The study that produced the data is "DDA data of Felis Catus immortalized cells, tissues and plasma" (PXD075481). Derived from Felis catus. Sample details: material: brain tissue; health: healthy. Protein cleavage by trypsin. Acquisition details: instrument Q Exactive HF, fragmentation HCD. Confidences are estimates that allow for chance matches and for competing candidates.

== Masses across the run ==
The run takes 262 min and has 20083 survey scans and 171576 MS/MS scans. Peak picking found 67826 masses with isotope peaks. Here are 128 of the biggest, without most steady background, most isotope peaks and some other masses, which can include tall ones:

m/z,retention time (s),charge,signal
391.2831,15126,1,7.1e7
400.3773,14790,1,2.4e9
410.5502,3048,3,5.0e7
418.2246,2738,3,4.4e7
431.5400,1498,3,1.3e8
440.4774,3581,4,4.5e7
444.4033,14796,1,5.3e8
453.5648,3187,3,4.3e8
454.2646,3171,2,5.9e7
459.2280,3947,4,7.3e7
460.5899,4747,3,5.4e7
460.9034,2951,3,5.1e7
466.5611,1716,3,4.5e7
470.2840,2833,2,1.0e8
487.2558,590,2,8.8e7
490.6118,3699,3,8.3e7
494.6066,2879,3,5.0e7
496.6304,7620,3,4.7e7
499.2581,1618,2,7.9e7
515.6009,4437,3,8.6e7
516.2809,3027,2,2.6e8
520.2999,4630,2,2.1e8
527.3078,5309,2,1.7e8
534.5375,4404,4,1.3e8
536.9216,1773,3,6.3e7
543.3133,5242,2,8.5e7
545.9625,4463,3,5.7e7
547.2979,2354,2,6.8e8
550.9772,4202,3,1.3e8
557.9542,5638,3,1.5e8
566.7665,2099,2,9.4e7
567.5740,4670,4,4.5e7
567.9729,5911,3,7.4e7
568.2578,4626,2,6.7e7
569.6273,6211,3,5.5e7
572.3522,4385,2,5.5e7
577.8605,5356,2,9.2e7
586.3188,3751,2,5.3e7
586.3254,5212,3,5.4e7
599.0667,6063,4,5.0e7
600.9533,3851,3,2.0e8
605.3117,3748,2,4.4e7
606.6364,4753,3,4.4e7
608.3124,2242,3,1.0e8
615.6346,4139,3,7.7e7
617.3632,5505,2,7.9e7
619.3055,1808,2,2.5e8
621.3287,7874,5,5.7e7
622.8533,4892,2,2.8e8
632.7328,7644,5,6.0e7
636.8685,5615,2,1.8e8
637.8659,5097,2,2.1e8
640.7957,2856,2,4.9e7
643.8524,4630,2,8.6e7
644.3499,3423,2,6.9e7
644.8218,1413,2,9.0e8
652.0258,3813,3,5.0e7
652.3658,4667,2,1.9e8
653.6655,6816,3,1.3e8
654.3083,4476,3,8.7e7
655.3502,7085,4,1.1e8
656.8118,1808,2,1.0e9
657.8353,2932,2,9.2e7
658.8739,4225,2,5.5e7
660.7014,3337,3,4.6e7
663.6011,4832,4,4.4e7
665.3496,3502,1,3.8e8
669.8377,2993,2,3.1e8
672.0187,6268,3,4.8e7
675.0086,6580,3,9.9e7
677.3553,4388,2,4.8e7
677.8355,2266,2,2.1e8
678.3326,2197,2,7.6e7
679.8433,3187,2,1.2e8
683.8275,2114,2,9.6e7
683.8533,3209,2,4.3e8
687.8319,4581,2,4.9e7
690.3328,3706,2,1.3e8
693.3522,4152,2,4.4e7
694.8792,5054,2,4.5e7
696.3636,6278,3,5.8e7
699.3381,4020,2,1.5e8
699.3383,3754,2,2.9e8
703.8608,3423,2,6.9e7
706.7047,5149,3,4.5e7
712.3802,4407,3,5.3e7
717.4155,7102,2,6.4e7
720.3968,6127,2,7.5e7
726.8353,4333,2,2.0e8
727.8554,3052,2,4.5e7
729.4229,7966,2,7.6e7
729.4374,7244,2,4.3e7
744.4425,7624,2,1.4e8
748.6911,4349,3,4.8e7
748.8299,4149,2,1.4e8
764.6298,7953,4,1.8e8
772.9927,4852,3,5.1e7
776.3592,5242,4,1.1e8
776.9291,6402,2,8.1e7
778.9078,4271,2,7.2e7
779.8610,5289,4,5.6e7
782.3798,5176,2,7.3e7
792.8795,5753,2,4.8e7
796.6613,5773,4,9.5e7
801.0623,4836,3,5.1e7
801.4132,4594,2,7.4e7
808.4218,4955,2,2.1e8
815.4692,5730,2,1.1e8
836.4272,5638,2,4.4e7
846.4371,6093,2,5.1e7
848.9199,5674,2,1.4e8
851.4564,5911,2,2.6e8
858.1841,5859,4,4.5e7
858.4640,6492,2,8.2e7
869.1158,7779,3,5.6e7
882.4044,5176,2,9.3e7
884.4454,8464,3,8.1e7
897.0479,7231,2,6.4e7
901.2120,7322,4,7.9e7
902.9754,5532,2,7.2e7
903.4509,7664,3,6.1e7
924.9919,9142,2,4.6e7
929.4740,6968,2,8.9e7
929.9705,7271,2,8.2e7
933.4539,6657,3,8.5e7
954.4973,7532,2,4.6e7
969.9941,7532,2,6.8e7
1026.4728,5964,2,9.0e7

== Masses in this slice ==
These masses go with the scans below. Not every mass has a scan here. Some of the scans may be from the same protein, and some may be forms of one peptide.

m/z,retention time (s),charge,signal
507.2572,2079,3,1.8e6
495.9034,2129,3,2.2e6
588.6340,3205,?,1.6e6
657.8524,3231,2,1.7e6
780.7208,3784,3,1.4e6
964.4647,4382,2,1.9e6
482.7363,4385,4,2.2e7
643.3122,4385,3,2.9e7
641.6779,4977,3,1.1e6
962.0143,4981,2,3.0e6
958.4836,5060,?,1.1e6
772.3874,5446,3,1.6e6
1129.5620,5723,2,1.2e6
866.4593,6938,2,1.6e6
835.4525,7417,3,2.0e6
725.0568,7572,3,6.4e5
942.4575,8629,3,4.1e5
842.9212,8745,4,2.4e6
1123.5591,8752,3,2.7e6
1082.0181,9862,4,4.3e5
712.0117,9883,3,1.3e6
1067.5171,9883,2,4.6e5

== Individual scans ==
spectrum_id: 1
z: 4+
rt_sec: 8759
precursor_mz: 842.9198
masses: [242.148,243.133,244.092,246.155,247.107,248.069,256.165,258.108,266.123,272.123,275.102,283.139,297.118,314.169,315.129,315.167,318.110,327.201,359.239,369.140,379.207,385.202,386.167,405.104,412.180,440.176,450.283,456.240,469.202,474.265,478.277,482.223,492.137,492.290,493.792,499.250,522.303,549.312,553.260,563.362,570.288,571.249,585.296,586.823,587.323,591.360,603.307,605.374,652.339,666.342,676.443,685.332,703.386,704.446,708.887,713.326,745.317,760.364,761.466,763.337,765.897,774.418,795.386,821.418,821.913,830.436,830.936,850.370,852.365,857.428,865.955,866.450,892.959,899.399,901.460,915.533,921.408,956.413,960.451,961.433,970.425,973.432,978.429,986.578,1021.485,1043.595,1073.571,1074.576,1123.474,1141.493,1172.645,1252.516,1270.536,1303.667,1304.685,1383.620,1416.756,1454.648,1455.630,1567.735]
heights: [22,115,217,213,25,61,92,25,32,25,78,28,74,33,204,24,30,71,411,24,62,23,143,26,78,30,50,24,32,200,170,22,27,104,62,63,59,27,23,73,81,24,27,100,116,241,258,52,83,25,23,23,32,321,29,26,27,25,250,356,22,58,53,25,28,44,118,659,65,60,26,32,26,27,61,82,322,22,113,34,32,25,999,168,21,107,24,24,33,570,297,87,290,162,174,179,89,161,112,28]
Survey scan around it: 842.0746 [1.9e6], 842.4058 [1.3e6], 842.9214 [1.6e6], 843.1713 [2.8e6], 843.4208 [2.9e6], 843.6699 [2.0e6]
Assignment: VLGAHILGPGAGEMINEAALALEYGASC[Carbamidomethyl]EDIAR 99%
Protein: Dihydrolipoyl dehydrogenase (DLD, A0ABI7X6D9)
Labelled peaks: 242.148 is internal LGA, 243.133 is internal LE, 244.092 is internal NE, 246.155 is y2, 248.069 is internal SC[Carbamidomethyl], 256.165 is internal AAL, 258.108 is internal AGE, 266.123 is internal GAH, 272.123 is internal EAA, 283.139 is internal GPGA, 297.118 is internal NEA-H2O, 314.169 is internal ALE, 315.129 is internal NEA, 318.110 is internal GEM, 327.201 is internal AALA, 359.239 is y3, 379.207 is internal LGAH, 386.167 is internal NEAA, 405.104 is internal C[Carbamidomethyl]ED, 412.180 is internal PGAGE, 450.283 is a5, 474.265 is y4, 478.277 is b5, 492.137 is internal SC[Carbamidomethyl]ED, 493.792 is b11^2, 522.303 is b12^2, 563.362 is a6, 571.249 is y10^2, 585.296 is y5-H2O, 586.823 is b13^2, 587.323 is b13^2+i, 591.360 is b6, 603.307 is y5, 652.339 is b14^2, 704.446 is b7, 708.887 is b15^2, 761.466 is b8, 763.337 is y6, 765.897 is b16^2, 821.418 is b17-H2O^2, 821.913 is b17-NH3^2, 830.436 is b17^2, 850.370 is y7, 857.428 is b18-NH3^2, 865.955 is b18^2, 866.450 is b18^2+i, 892.959 is b19-NH3^2, 901.460 is b19^2, 915.533 is b10, 921.408 is y8, 978.429 is y9, 986.578 is b11, 1043.595 is b12, 1123.474 is y10-H2O, 1141.493 is y10, 1172.645 is b13, 1252.516 is y11-H2O, 1270.536 is y11, 1303.667 is b14, 1383.620 is y12, 1416.756 is b15, 1454.648 is y13, 1567.735 is y14

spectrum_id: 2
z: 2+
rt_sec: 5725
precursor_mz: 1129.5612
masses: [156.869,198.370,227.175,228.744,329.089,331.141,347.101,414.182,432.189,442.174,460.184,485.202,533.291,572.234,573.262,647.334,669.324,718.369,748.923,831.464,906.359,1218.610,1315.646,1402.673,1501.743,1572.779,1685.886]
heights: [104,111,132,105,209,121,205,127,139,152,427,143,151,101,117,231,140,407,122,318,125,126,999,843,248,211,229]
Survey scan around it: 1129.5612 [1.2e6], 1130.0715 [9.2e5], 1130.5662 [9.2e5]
Assignment: ENCLILAVSPANSDLANSDALK 99%
Protein: dynamin GTPase (DNM1, A0ABI8ADH2)
Labelled peaks: 227.175 is internal LI, 329.089 is b3-H2O, 331.141 is internal NCL, 347.101 is b3, 432.189 is a4, 442.174 is b4-H2O, 460.184 is b4, 533.291 is y5, 573.262 is b5, 647.334 is y6, 669.324 is b6-NH3, 718.369 is y7, 1315.646 is y13, 1402.673 is y14, 1501.743 is y15, 1572.779 is y16

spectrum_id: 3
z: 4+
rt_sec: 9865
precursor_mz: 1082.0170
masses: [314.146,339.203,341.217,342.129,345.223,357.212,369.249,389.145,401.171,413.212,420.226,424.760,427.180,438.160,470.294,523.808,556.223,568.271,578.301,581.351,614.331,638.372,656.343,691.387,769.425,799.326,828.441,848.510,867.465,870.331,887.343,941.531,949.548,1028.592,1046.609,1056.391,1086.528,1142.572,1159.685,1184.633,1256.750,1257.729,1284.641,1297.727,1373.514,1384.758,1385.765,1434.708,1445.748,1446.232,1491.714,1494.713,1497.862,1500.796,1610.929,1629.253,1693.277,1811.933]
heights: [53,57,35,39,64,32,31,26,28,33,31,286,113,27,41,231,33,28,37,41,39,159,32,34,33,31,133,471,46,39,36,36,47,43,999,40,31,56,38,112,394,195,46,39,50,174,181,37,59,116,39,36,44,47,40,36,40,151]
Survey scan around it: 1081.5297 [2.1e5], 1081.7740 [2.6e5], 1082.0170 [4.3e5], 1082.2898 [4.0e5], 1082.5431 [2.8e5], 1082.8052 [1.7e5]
Assignment: ALALTGNQGIEAAMDWLMEHEDDPDVDEPLPTPLGHVLGR via the M+2 peak 70% / ALALTGN[Deamidated]QGIEAAMDWLMEHEDDPDVDEPLPTPLGHVLGR via the M+1 peak 15% / another sequence or form 15%
Protein: UBX domain protein 1 (UBXN1, A0ABI8ARQ3)
Labelled peaks for the first candidate: 342.129 is internal DEP, 345.223 is y3, 369.249 is b4, 389.145 is internal AAMD, 413.212 is internal NQGI, 424.760 is y8^2, 427.180 is internal DPDV, 470.294 is b5, 523.808 is y10^2, 556.223 is internal PDVDE, 581.351 is y5, 638.372 is y6, 769.425 is b8, 848.510 is y8, 949.548 is y9, 1028.592 is y10-H2O, 1046.609 is y10, 1159.685 is y11, 1256.750 is y12, 1385.765 is y13, 1491.714 is y26^2, 1500.796 is y14, 1811.933 is y17

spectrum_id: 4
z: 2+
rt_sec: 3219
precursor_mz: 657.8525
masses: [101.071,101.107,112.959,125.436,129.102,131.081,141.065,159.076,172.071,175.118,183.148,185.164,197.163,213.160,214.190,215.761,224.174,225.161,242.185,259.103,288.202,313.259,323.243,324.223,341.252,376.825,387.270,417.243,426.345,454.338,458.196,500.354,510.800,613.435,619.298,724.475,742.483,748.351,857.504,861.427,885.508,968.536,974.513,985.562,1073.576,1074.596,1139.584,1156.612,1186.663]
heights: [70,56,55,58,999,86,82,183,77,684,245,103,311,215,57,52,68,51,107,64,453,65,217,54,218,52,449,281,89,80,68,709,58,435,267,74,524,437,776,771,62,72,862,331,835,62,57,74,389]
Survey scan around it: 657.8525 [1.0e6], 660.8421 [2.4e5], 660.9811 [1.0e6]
Assignment: ASGNQDEILVIR 99%
Protein: dynamin GTPase (DNM1, A0ABI8ADH2)
Labelled peaks: 101.071 is imm(Q), 131.081 is a2, 141.065 is b2-H2O, 159.076 is b2, 172.071 is internal GN, 175.118 is y1, 185.164 is internal LV-CO, 213.160 is internal LV, 259.103 is internal SGN, 288.202 is y2, 387.270 is y3, 458.196 is b5, 500.354 is y4, 613.435 is y5, 724.475 is y6-H2O, 742.483 is y6, 857.504 is y7, 968.536 is y8-NH3, 985.562 is y8, 1156.612 is y10

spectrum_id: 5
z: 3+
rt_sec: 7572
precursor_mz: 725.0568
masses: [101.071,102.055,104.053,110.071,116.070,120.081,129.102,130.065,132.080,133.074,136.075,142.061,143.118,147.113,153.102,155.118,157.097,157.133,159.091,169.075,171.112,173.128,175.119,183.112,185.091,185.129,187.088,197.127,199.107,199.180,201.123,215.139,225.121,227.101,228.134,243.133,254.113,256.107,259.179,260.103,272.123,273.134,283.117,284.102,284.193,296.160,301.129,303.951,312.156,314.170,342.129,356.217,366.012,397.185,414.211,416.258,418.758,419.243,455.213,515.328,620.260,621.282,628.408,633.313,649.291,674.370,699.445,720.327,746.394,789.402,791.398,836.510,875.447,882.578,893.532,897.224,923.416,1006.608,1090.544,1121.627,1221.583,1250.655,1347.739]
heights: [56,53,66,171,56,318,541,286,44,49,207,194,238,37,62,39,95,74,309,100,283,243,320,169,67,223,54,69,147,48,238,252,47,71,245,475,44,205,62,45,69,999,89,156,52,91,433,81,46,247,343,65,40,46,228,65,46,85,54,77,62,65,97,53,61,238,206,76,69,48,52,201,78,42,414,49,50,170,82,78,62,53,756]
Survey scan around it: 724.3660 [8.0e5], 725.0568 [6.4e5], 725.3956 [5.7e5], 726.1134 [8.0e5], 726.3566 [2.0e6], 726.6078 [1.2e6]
Assignment: NWIEIAVPEDIGHALVQIR 99%
Protein: Contactin 2 (CNTN2, A0ABI7YL48)
Labelled peaks: 101.071 is imm(Q), 102.055 is imm(E), 110.071 is imm(H), 143.118 is internal AV-CO, 157.133 is internal IA-CO, 159.091 is imm(W), 171.112 is internal AV, 175.119 is y1, 185.129 is internal IA, 197.127 is internal VP, 199.107 is internal PE-CO, 215.139 is internal IE-CO, 225.121 is internal IE-H2O, 227.101 is internal PE, 228.134 is internal VQ, 243.133 is internal IE, 273.134 is a2, 283.117 is b2-H2O, 284.102 is b2-NH3, 284.193 is internal IAV, 296.160 is internal EIA-H2O, 301.129 is b2, 314.170 is internal EIA, 342.129 is internal PED, 356.217 is internal IEI, 397.185 is b3-NH3, 414.211 is b3, 416.258 is y3, 418.758 is y7^2, 455.213 is internal PEDI, 515.328 is y4, 628.408 is y5, 649.291 is internal PEDIGH, 674.370 is y12^2, 699.445 is y6, 836.510 is y7, 893.532 is y8, 1006.608 is y9, 1121.627 is y10, 1347.739 is y12

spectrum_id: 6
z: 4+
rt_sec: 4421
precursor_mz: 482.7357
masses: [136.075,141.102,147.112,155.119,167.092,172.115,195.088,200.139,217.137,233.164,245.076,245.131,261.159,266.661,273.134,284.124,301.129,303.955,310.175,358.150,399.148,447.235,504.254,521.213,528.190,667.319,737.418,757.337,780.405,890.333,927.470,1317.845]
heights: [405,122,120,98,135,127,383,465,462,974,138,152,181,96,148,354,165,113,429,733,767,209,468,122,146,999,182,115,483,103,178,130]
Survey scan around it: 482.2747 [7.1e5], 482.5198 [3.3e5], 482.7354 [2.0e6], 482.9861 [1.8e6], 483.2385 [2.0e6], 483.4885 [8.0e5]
Assignment: TKPADDEMLFIYGHYK 99%
Protein: Acyl-CoA-binding protein (REEP5, A0ABI7WN12)
Labelled peaks: 136.075 is imm(Y), 147.112 is y1, 284.124 is internal PAD, 310.175 is y2, 358.150 is internal YGH, 399.148 is internal PADD, 447.235 is y3, 504.254 is y4, 521.213 is internal YGHY, 528.190 is internal PADDE, 667.319 is y5, 757.337 is b7, 780.405 is y6, 927.470 is y7

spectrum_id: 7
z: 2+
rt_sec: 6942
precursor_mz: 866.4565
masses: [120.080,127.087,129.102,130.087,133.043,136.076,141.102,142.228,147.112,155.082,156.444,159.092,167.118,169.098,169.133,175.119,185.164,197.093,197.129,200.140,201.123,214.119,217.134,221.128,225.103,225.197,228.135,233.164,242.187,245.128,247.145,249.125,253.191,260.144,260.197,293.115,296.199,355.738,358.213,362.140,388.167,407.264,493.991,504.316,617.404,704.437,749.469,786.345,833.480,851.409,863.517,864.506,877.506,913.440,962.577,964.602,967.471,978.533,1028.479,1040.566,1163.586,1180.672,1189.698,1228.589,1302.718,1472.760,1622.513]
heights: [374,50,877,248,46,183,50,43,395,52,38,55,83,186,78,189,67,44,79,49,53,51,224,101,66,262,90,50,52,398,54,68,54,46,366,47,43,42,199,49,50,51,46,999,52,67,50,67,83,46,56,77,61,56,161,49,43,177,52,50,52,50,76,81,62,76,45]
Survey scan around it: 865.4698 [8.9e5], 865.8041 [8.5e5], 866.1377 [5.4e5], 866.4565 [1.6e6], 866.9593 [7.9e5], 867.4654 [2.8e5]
Assignment: KMYESFIESLPFLK 99%
Protein: Cyclic nucleotide-binding domain-containing protein (PRKAR2B, A0ABI7XAI9)
Labelled peaks: 120.080 is imm(F), 129.102 is y1-H2O, 130.087 is y1-NH3, 136.076 is imm(Y), 147.112 is y1, 242.187 is y2-H2O, 260.144 is b2, 260.197 is y2, 358.213 is internal LPF, 407.264 is y3, 504.316 is y4, 617.404 is y5, 704.437 is y6, 786.345 is b6, 833.480 is y7, 1028.479 is b8, 1180.672 is y10, 1228.589 is b10, 1472.760 is y12

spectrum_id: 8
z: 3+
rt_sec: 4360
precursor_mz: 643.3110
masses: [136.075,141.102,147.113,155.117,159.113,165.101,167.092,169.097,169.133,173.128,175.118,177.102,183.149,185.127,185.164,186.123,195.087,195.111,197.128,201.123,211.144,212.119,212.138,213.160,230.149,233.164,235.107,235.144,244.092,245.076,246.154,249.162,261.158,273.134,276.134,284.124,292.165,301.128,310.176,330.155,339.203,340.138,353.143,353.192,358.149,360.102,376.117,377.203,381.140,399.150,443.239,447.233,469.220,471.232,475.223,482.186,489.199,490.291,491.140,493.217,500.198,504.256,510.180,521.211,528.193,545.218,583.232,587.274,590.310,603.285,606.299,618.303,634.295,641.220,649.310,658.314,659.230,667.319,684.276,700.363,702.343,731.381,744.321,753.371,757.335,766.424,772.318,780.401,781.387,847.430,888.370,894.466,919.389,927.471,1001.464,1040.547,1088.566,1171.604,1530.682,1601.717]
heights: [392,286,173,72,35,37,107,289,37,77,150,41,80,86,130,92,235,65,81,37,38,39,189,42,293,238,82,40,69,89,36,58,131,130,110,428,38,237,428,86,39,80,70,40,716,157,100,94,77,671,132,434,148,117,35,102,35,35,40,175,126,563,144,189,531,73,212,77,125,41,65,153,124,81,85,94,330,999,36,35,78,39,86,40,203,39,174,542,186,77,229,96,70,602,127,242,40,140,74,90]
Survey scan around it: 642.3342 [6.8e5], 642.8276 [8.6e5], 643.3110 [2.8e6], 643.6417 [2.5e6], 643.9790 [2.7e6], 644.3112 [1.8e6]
Same neutral mass as scan 6, in a different charge state. The peaks in common include scan 6's b7, y1, y2, y3, y4, y5, y6 and y7.
Assignment: TKPADDEMLFIYGHYK 99%
Protein: Acyl-CoA-binding protein (REEP5, A0ABI7WN12)
Labelled peaks: 136.075 is imm(Y), 147.113 is y1, 212.138 is b2-H2O, 230.149 is b2, 284.124 is internal PAD, 292.165 is y2-H2O, 310.176 is y2, 358.149 is internal YGH, 360.102 is internal DDE, 376.117 is internal DEM, 399.150 is internal PADD, 447.233 is y3, 471.232 is internal IYGH, 489.199 is internal DEML, 491.140 is internal DDEM, 504.256 is y4, 521.211 is internal YGHY, 528.193 is internal PADDE, 659.230 is internal PADDEM, 667.319 is y5, 757.335 is b7, 780.401 is y6, 888.370 is b8, 927.471 is y7, 1001.464 is b9, 1040.547 is y8, 1171.604 is y9, 1530.682 is y12, 1601.717 is y13

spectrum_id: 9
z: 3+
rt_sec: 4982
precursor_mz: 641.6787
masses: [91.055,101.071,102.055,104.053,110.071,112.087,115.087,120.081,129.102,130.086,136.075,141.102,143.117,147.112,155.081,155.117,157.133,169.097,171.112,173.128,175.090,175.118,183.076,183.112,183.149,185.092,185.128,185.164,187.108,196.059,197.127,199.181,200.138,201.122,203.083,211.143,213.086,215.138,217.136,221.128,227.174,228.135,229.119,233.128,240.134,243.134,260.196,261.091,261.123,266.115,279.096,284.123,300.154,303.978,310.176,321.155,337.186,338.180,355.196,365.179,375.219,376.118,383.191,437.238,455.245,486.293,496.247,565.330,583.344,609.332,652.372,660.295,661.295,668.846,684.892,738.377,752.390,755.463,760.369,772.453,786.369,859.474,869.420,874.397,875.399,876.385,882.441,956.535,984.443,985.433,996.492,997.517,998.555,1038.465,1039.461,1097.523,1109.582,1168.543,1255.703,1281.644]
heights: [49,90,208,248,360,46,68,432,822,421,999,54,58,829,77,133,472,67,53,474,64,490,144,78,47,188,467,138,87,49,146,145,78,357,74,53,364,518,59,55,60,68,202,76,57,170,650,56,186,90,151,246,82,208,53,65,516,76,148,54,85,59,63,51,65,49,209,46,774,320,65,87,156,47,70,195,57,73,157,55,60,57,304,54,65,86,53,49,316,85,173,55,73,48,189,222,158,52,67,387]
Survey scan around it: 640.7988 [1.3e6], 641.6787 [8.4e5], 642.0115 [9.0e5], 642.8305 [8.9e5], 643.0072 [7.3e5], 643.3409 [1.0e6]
Assignment: [Gln->pyro-Glu]-QATVGDINTERPGLLDLK 99%
Protein: Acyl-CoA-binding protein (REEP5, A0ABI7WN12)
Labelled peaks: 101.071 is imm(Q), 102.055 is imm(E), 112.087 is imm(R-NH3), 129.102 is y1-H2O, 130.086 is y1-NH3, 147.112 is y1, 155.081 is a2, 183.076 is b2, 260.196 is y2, 266.115 is b3-H2O, 284.123 is b3, 355.196 is a4, 365.179 is b4-H2O, 375.219 is y3, 383.191 is b4, 684.892 is y12^2, 755.463 is y7, 1168.543 is b11, 1255.703 is y11

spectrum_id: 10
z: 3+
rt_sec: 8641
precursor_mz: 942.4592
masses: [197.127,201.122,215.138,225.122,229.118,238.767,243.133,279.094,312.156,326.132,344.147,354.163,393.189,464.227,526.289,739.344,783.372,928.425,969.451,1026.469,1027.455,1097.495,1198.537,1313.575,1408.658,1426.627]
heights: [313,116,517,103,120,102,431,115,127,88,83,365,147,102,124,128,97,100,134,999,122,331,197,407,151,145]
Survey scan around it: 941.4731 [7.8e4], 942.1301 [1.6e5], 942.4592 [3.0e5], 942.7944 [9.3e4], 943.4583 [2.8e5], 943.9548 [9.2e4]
Assignment: no confident match

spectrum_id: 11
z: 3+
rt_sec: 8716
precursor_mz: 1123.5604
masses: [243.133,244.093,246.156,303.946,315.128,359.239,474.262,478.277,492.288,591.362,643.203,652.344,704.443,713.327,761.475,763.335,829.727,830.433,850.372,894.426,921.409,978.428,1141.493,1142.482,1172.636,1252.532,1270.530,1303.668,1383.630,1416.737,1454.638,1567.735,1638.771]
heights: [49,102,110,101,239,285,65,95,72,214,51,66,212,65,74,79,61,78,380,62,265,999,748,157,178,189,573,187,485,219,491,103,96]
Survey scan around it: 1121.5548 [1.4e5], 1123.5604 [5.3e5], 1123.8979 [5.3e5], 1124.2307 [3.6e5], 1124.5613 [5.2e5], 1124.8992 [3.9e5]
The same neutral mass as scan 1, in a different charge state. Shared peaks include that scan's y7, y8, y9, y10, y11, y12, y13 and y14.
Assignment: VLGAHILGPGAGEMINEAALALEYGASC[Carbamidomethyl]EDIAR 99%
Protein: Dihydrolipoyl dehydrogenase (DLD, A0ABI7X6D9)
Labelled peaks: 243.133 is internal LE, 244.093 is internal NE, 246.156 is y2, 315.128 is internal NEA, 359.239 is y3, 474.262 is y4, 478.277 is b5, 591.362 is b6, 652.344 is b14^2, 704.443 is b7, 761.475 is b8, 763.335 is y6, 830.433 is b17^2, 850.372 is y7, 921.409 is y8, 978.428 is y9, 1141.493 is y10, 1172.636 is b13, 1252.532 is y11-H2O, 1270.530 is y11, 1303.668 is b14, 1383.630 is y12, 1454.638 is y13, 1567.735 is y14, 1638.771 is y15

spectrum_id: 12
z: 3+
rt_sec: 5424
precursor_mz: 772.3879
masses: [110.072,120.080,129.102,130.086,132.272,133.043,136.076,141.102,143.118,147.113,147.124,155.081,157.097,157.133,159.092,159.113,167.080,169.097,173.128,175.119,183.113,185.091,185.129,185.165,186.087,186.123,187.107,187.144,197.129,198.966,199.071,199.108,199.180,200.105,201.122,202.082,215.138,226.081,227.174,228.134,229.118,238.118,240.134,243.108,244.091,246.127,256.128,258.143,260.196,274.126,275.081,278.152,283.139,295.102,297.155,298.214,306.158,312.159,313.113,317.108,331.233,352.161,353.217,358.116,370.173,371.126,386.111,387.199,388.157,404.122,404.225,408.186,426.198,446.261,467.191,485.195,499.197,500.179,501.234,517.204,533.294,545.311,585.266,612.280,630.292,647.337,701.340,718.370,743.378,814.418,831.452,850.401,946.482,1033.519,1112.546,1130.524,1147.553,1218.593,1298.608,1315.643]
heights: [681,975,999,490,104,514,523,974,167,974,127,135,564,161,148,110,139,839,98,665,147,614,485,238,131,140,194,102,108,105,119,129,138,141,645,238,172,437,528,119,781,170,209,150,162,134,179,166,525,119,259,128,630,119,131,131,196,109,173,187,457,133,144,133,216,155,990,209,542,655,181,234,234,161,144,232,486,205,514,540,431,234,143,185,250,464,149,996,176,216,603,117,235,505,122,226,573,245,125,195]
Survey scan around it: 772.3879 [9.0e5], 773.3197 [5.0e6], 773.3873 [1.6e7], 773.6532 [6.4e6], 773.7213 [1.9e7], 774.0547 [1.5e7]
Against scan 2, this peptide measures about 57.03 Da heavier. The peaks in common include that scan's y5, y6, y7 and y13. Shifted by that mass: scan 2's b5 to 630.292.
Assignment: ENC[Carbamidomethyl]LILAVSPANSDLANSDALK 99%
Protein: dynamin GTPase (DNM1, A0ABI8ADH2)
Labelled peaks: 129.102 is y1-H2O, 130.086 is y1-NH3, 133.043 is imm(C(cam)), 147.113 is y1, 226.081 is b2-H2O, 238.118 is internal SPA-H2O, 244.091 is b2, 256.128 is internal SPA, 258.143 is y5-H2O^2, 260.196 is y2, 283.139 is internal PAN, 298.214 is internal ILA, 317.108 is internal NSD, 331.233 is y3, 370.173 is internal SPAN, 386.111 is b3-H2O, 404.122 is b3, 446.261 is y4, 485.195 is internal PANSD, 499.197 is b4-H2O, 500.179 is b4-NH3, 517.204 is b4, 533.294 is y5, 612.280 is b5-H2O, 630.292 is b5, 647.337 is y6, 701.340 is y7-NH3, 718.370 is y7, 743.378 is b6, 814.418 is b7, 831.452 is y8, 946.482 is y9, 1033.519 is y10, 1130.524 is y11-NH3, 1147.553 is y11, 1218.593 is y12, 1298.608 is y13-NH3, 1315.643 is y13

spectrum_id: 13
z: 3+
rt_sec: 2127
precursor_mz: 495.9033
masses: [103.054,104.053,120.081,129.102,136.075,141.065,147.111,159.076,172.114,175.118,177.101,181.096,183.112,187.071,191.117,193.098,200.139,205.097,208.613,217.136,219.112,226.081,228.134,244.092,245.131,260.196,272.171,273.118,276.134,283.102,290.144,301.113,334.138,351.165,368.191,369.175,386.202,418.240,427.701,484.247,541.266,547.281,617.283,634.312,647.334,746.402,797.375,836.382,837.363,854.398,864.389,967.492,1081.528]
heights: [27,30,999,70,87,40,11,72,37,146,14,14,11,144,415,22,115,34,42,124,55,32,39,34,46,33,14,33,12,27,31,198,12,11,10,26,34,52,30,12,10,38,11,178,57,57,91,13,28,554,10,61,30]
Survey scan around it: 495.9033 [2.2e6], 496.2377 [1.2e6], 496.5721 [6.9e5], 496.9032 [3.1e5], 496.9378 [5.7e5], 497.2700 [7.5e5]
Assignment: AFGENIGYSEKDR 99%
Protein: Sodium/potassium-transporting ATPase subunit beta (ATP1B1, A0ABI7W9M3)
Labelled peaks: 120.081 is imm(F), 136.075 is imm(Y), 159.076 is internal GE-CO, 175.118 is y1, 177.101 is internal FG-CO, 187.071 is internal GE, 191.117 is a2, 200.139 is internal NI-CO, 205.097 is internal FG, 219.112 is b2, 226.081 is internal EN-H2O, 228.134 is internal NI, 244.092 is internal EN, 273.118 is y2-NH3, 276.134 is b3, 283.102 is internal GEN-H2O, 290.144 is y2, 301.113 is internal GEN, 334.138 is internal FGE, 418.240 is y3, 427.701 is y7^2, 484.247 is y8^2, 541.266 is y9^2, 547.281 is y4, 617.283 is y5-NH3, 634.312 is y5, 797.375 is y6, 836.382 is y7-H2O, 837.363 is y7-NH3, 854.398 is y7, 967.492 is y8, 1081.528 is y9

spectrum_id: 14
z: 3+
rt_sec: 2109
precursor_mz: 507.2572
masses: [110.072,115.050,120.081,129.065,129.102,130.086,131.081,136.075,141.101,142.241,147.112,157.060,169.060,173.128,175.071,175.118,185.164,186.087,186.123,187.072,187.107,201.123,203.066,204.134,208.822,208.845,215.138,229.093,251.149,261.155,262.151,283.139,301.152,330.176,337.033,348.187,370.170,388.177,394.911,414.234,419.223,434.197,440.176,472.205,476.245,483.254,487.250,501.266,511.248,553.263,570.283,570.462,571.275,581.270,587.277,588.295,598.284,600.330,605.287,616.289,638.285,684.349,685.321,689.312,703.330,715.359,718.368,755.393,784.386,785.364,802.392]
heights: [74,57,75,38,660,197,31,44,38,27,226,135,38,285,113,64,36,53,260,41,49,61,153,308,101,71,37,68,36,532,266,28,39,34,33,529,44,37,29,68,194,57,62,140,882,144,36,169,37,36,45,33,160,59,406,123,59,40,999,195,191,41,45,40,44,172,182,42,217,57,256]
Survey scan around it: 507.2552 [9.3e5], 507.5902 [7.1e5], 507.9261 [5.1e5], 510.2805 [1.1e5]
Assignment: SDGKIDVSIEGASGGK 99%
Protein: Dihydrolipoyl dehydrogenase (DLD, A0ABI7X6D9)
Labelled peaks: 129.065 is internal GA, 129.102 is y1-H2O, 130.086 is y1-NH3, 131.081 is y3^2, 147.112 is y1, 169.060 is internal EG-H2O, 173.128 is internal SI-CO, 175.071 is a2, 186.123 is y2-H2O, 187.072 is internal EG, 187.107 is y2-NH3, 201.123 is internal SI, 203.066 is b2, 204.134 is y2, 261.155 is y3, 330.176 is y4-H2O, 348.187 is y4, 370.170 is b4-H2O, 388.177 is b4, 414.234 is internal DGKI, 419.223 is y5, 476.245 is y6, 483.254 is b5-H2O, 501.266 is b5, 587.277 is y7-H2O, 588.295 is a6, 598.284 is b6-H2O, 605.287 is y7, 616.289 is b6, 715.359 is b7, 718.368 is y8, 784.386 is b8-H2O, 785.364 is b8-NH3, 802.392 is b8
Apparently also in the isolation window: GGNFGFGDSR, charge 2, m/z 507.22; its peaks: 115.050 is b2, 175.118 is y1, 229.093 is b3, 262.151 is y2, 434.197 is y4, 581.270 is y5, 638.285 is y6

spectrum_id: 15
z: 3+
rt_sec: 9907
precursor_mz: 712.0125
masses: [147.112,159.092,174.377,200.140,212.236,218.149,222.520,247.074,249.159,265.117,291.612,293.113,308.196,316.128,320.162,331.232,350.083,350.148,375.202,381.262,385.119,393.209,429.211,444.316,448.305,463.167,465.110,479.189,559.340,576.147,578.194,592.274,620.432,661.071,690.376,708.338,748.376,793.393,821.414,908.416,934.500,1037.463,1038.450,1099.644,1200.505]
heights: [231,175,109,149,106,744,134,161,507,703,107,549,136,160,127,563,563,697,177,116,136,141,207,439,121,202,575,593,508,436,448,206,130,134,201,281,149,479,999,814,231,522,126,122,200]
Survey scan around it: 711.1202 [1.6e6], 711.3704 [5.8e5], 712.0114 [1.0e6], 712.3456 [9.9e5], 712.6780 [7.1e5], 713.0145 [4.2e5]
Assignment: TKYWELIYEDCMDLIAK 99%
Protein: Citrate synthase (CS, A0ABI7ZYG6)
Labelled peaks: 147.112 is y1, 159.092 is imm(W), 200.140 is y2-H2O, 218.149 is y2, 247.074 is internal MD, 265.117 is internal YE-CO, 293.113 is internal YE, 316.128 is internal WE, 331.232 is y3, 350.083 is internal DCM, 350.148 is internal YW, 375.202 is b3-H2O, 393.209 is b3, 429.211 is internal WEL, 444.316 is y4, 463.167 is internal CMDL, 465.110 is internal DCMD, 479.189 is internal YWE, 559.340 is y5, 592.274 is internal YWEL, 690.376 is y6, 708.338 is b5, 793.393 is y7, 821.414 is b6, 908.416 is y8, 934.500 is b7, 1037.463 is y9, 1200.505 is y10

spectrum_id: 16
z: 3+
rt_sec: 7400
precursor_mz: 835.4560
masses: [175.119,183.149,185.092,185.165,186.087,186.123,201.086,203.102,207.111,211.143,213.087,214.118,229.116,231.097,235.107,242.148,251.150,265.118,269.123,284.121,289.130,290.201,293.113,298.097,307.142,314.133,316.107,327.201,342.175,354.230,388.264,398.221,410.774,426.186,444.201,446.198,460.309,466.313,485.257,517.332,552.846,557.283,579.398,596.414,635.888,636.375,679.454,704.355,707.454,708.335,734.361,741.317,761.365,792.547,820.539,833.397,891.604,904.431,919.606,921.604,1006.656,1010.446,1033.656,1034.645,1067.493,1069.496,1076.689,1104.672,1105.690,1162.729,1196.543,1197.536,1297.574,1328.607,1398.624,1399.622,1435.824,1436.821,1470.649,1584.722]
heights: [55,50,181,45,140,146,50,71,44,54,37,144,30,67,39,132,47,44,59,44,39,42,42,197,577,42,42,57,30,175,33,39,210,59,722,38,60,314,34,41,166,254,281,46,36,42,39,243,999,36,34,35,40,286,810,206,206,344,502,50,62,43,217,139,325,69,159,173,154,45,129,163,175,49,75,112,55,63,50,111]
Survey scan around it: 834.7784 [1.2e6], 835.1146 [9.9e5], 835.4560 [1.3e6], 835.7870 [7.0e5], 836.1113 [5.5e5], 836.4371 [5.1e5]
Assignment: RPLVLQLVTSKAEYAEFLHC[Carbamidomethyl]K via the M+2 peak 99%
Protein: a variant or close relative of dynamin GTPase (DNM1, A0ABI8ADH2)
Labelled peaks: 175.119 is b3-H2O^2, 183.149 is internal PL-CO, 201.086 is internal AE, 207.111 is internal YA-CO, 211.143 is internal PL, 235.107 is internal YA, 242.148 is internal LQ, 251.150 is internal LH, 265.118 is internal EY-CO, 289.130 is y2-H2O, 290.201 is b5^2, 293.113 is internal EY, 298.097 is internal HC[Carbamidomethyl], 307.142 is y2, 354.230 is b6^2, 410.774 is b7^2, 444.201 is y3, 460.309 is b8^2, 466.313 is b4, 557.283 is y4, 579.398 is b5, 704.355 is y5, 707.454 is b6, 792.547 is a7, 820.539 is b7, 833.397 is y6, 904.431 is y7, 919.606 is b8, 1067.493 is y8, 1196.543 is y9, 1197.536 is y9+i

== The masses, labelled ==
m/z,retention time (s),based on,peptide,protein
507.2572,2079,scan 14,SDGKIDVSIEGASGGK,DLD
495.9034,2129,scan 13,AFGENIGYSEKDR,ATP1B1
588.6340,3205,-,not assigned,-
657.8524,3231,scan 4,ASGNQDEILVIR,DNM1
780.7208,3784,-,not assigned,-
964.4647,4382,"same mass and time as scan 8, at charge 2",TKPADDEMLFIYGHYK,REEP5
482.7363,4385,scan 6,TKPADDEMLFIYGHYK,REEP5
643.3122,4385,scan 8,TKPADDEMLFIYGHYK,REEP5
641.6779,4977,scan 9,[Gln->pyro-Glu]-QATVGDINTERPGLLDLK,REEP5
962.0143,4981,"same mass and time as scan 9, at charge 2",[Gln->pyro-Glu]-QATVGDINTERPGLLDLK,REEP5
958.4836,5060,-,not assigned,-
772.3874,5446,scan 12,ENC[Carbamidomethyl]LILAVSPANSDLANSDALK,DNM1
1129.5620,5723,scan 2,ENCLILAVSPANSDLANSDALK,DNM1
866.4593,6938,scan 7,KMYESFIESLPFLK,PRKAR2B
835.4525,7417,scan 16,RPLVLQLVTSKAEYAEFLHC[Carbamidomethyl]K via the M+2 peak,a variant or close relative of DNM1
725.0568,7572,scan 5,NWIEIAVPEDIGHALVQIR,CNTN2
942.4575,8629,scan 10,not assigned,-
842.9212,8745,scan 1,VLGAHILGPGAGEMINEAALALEYGASC[Carbamidomethyl]EDIAR,DLD
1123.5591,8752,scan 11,VLGAHILGPGAGEMINEAALALEYGASC[Carbamidomethyl]EDIAR,DLD
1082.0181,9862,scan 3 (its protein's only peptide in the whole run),ALALTGNQGIEAAMDWLMEHEDDPDVDEPLPTPLGHVLGR via the M+2 peak (uncertain),UBXN1 (rests on one peptide)
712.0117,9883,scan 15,TKYWELIYEDCMDLIAK,Citrate synthase (A0ABI7ZYG6)
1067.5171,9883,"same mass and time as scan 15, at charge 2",TKYWELIYEDCMDLIAK,Citrate synthase (A0ABI7ZYG6)

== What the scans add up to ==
- Scans 1, 11 and 14: 2 peptides of Dihydrolipoyl dehydrogenase (DLD, A0ABI7X6D9). These scans cover residues 285-300 and 450-482 of its 509 residues.
- Scans 2, 4, 12 and 16: 3 peptides of dynamin GTPase (DNM1, A0ABI8ADH2) or of its close relatives.
- Scans 6, 8 and 9: 2 peptides of Acyl-CoA-binding protein (REEP5, A0ABI7WN12). These scans cover residues 108-141 of its 177 residues.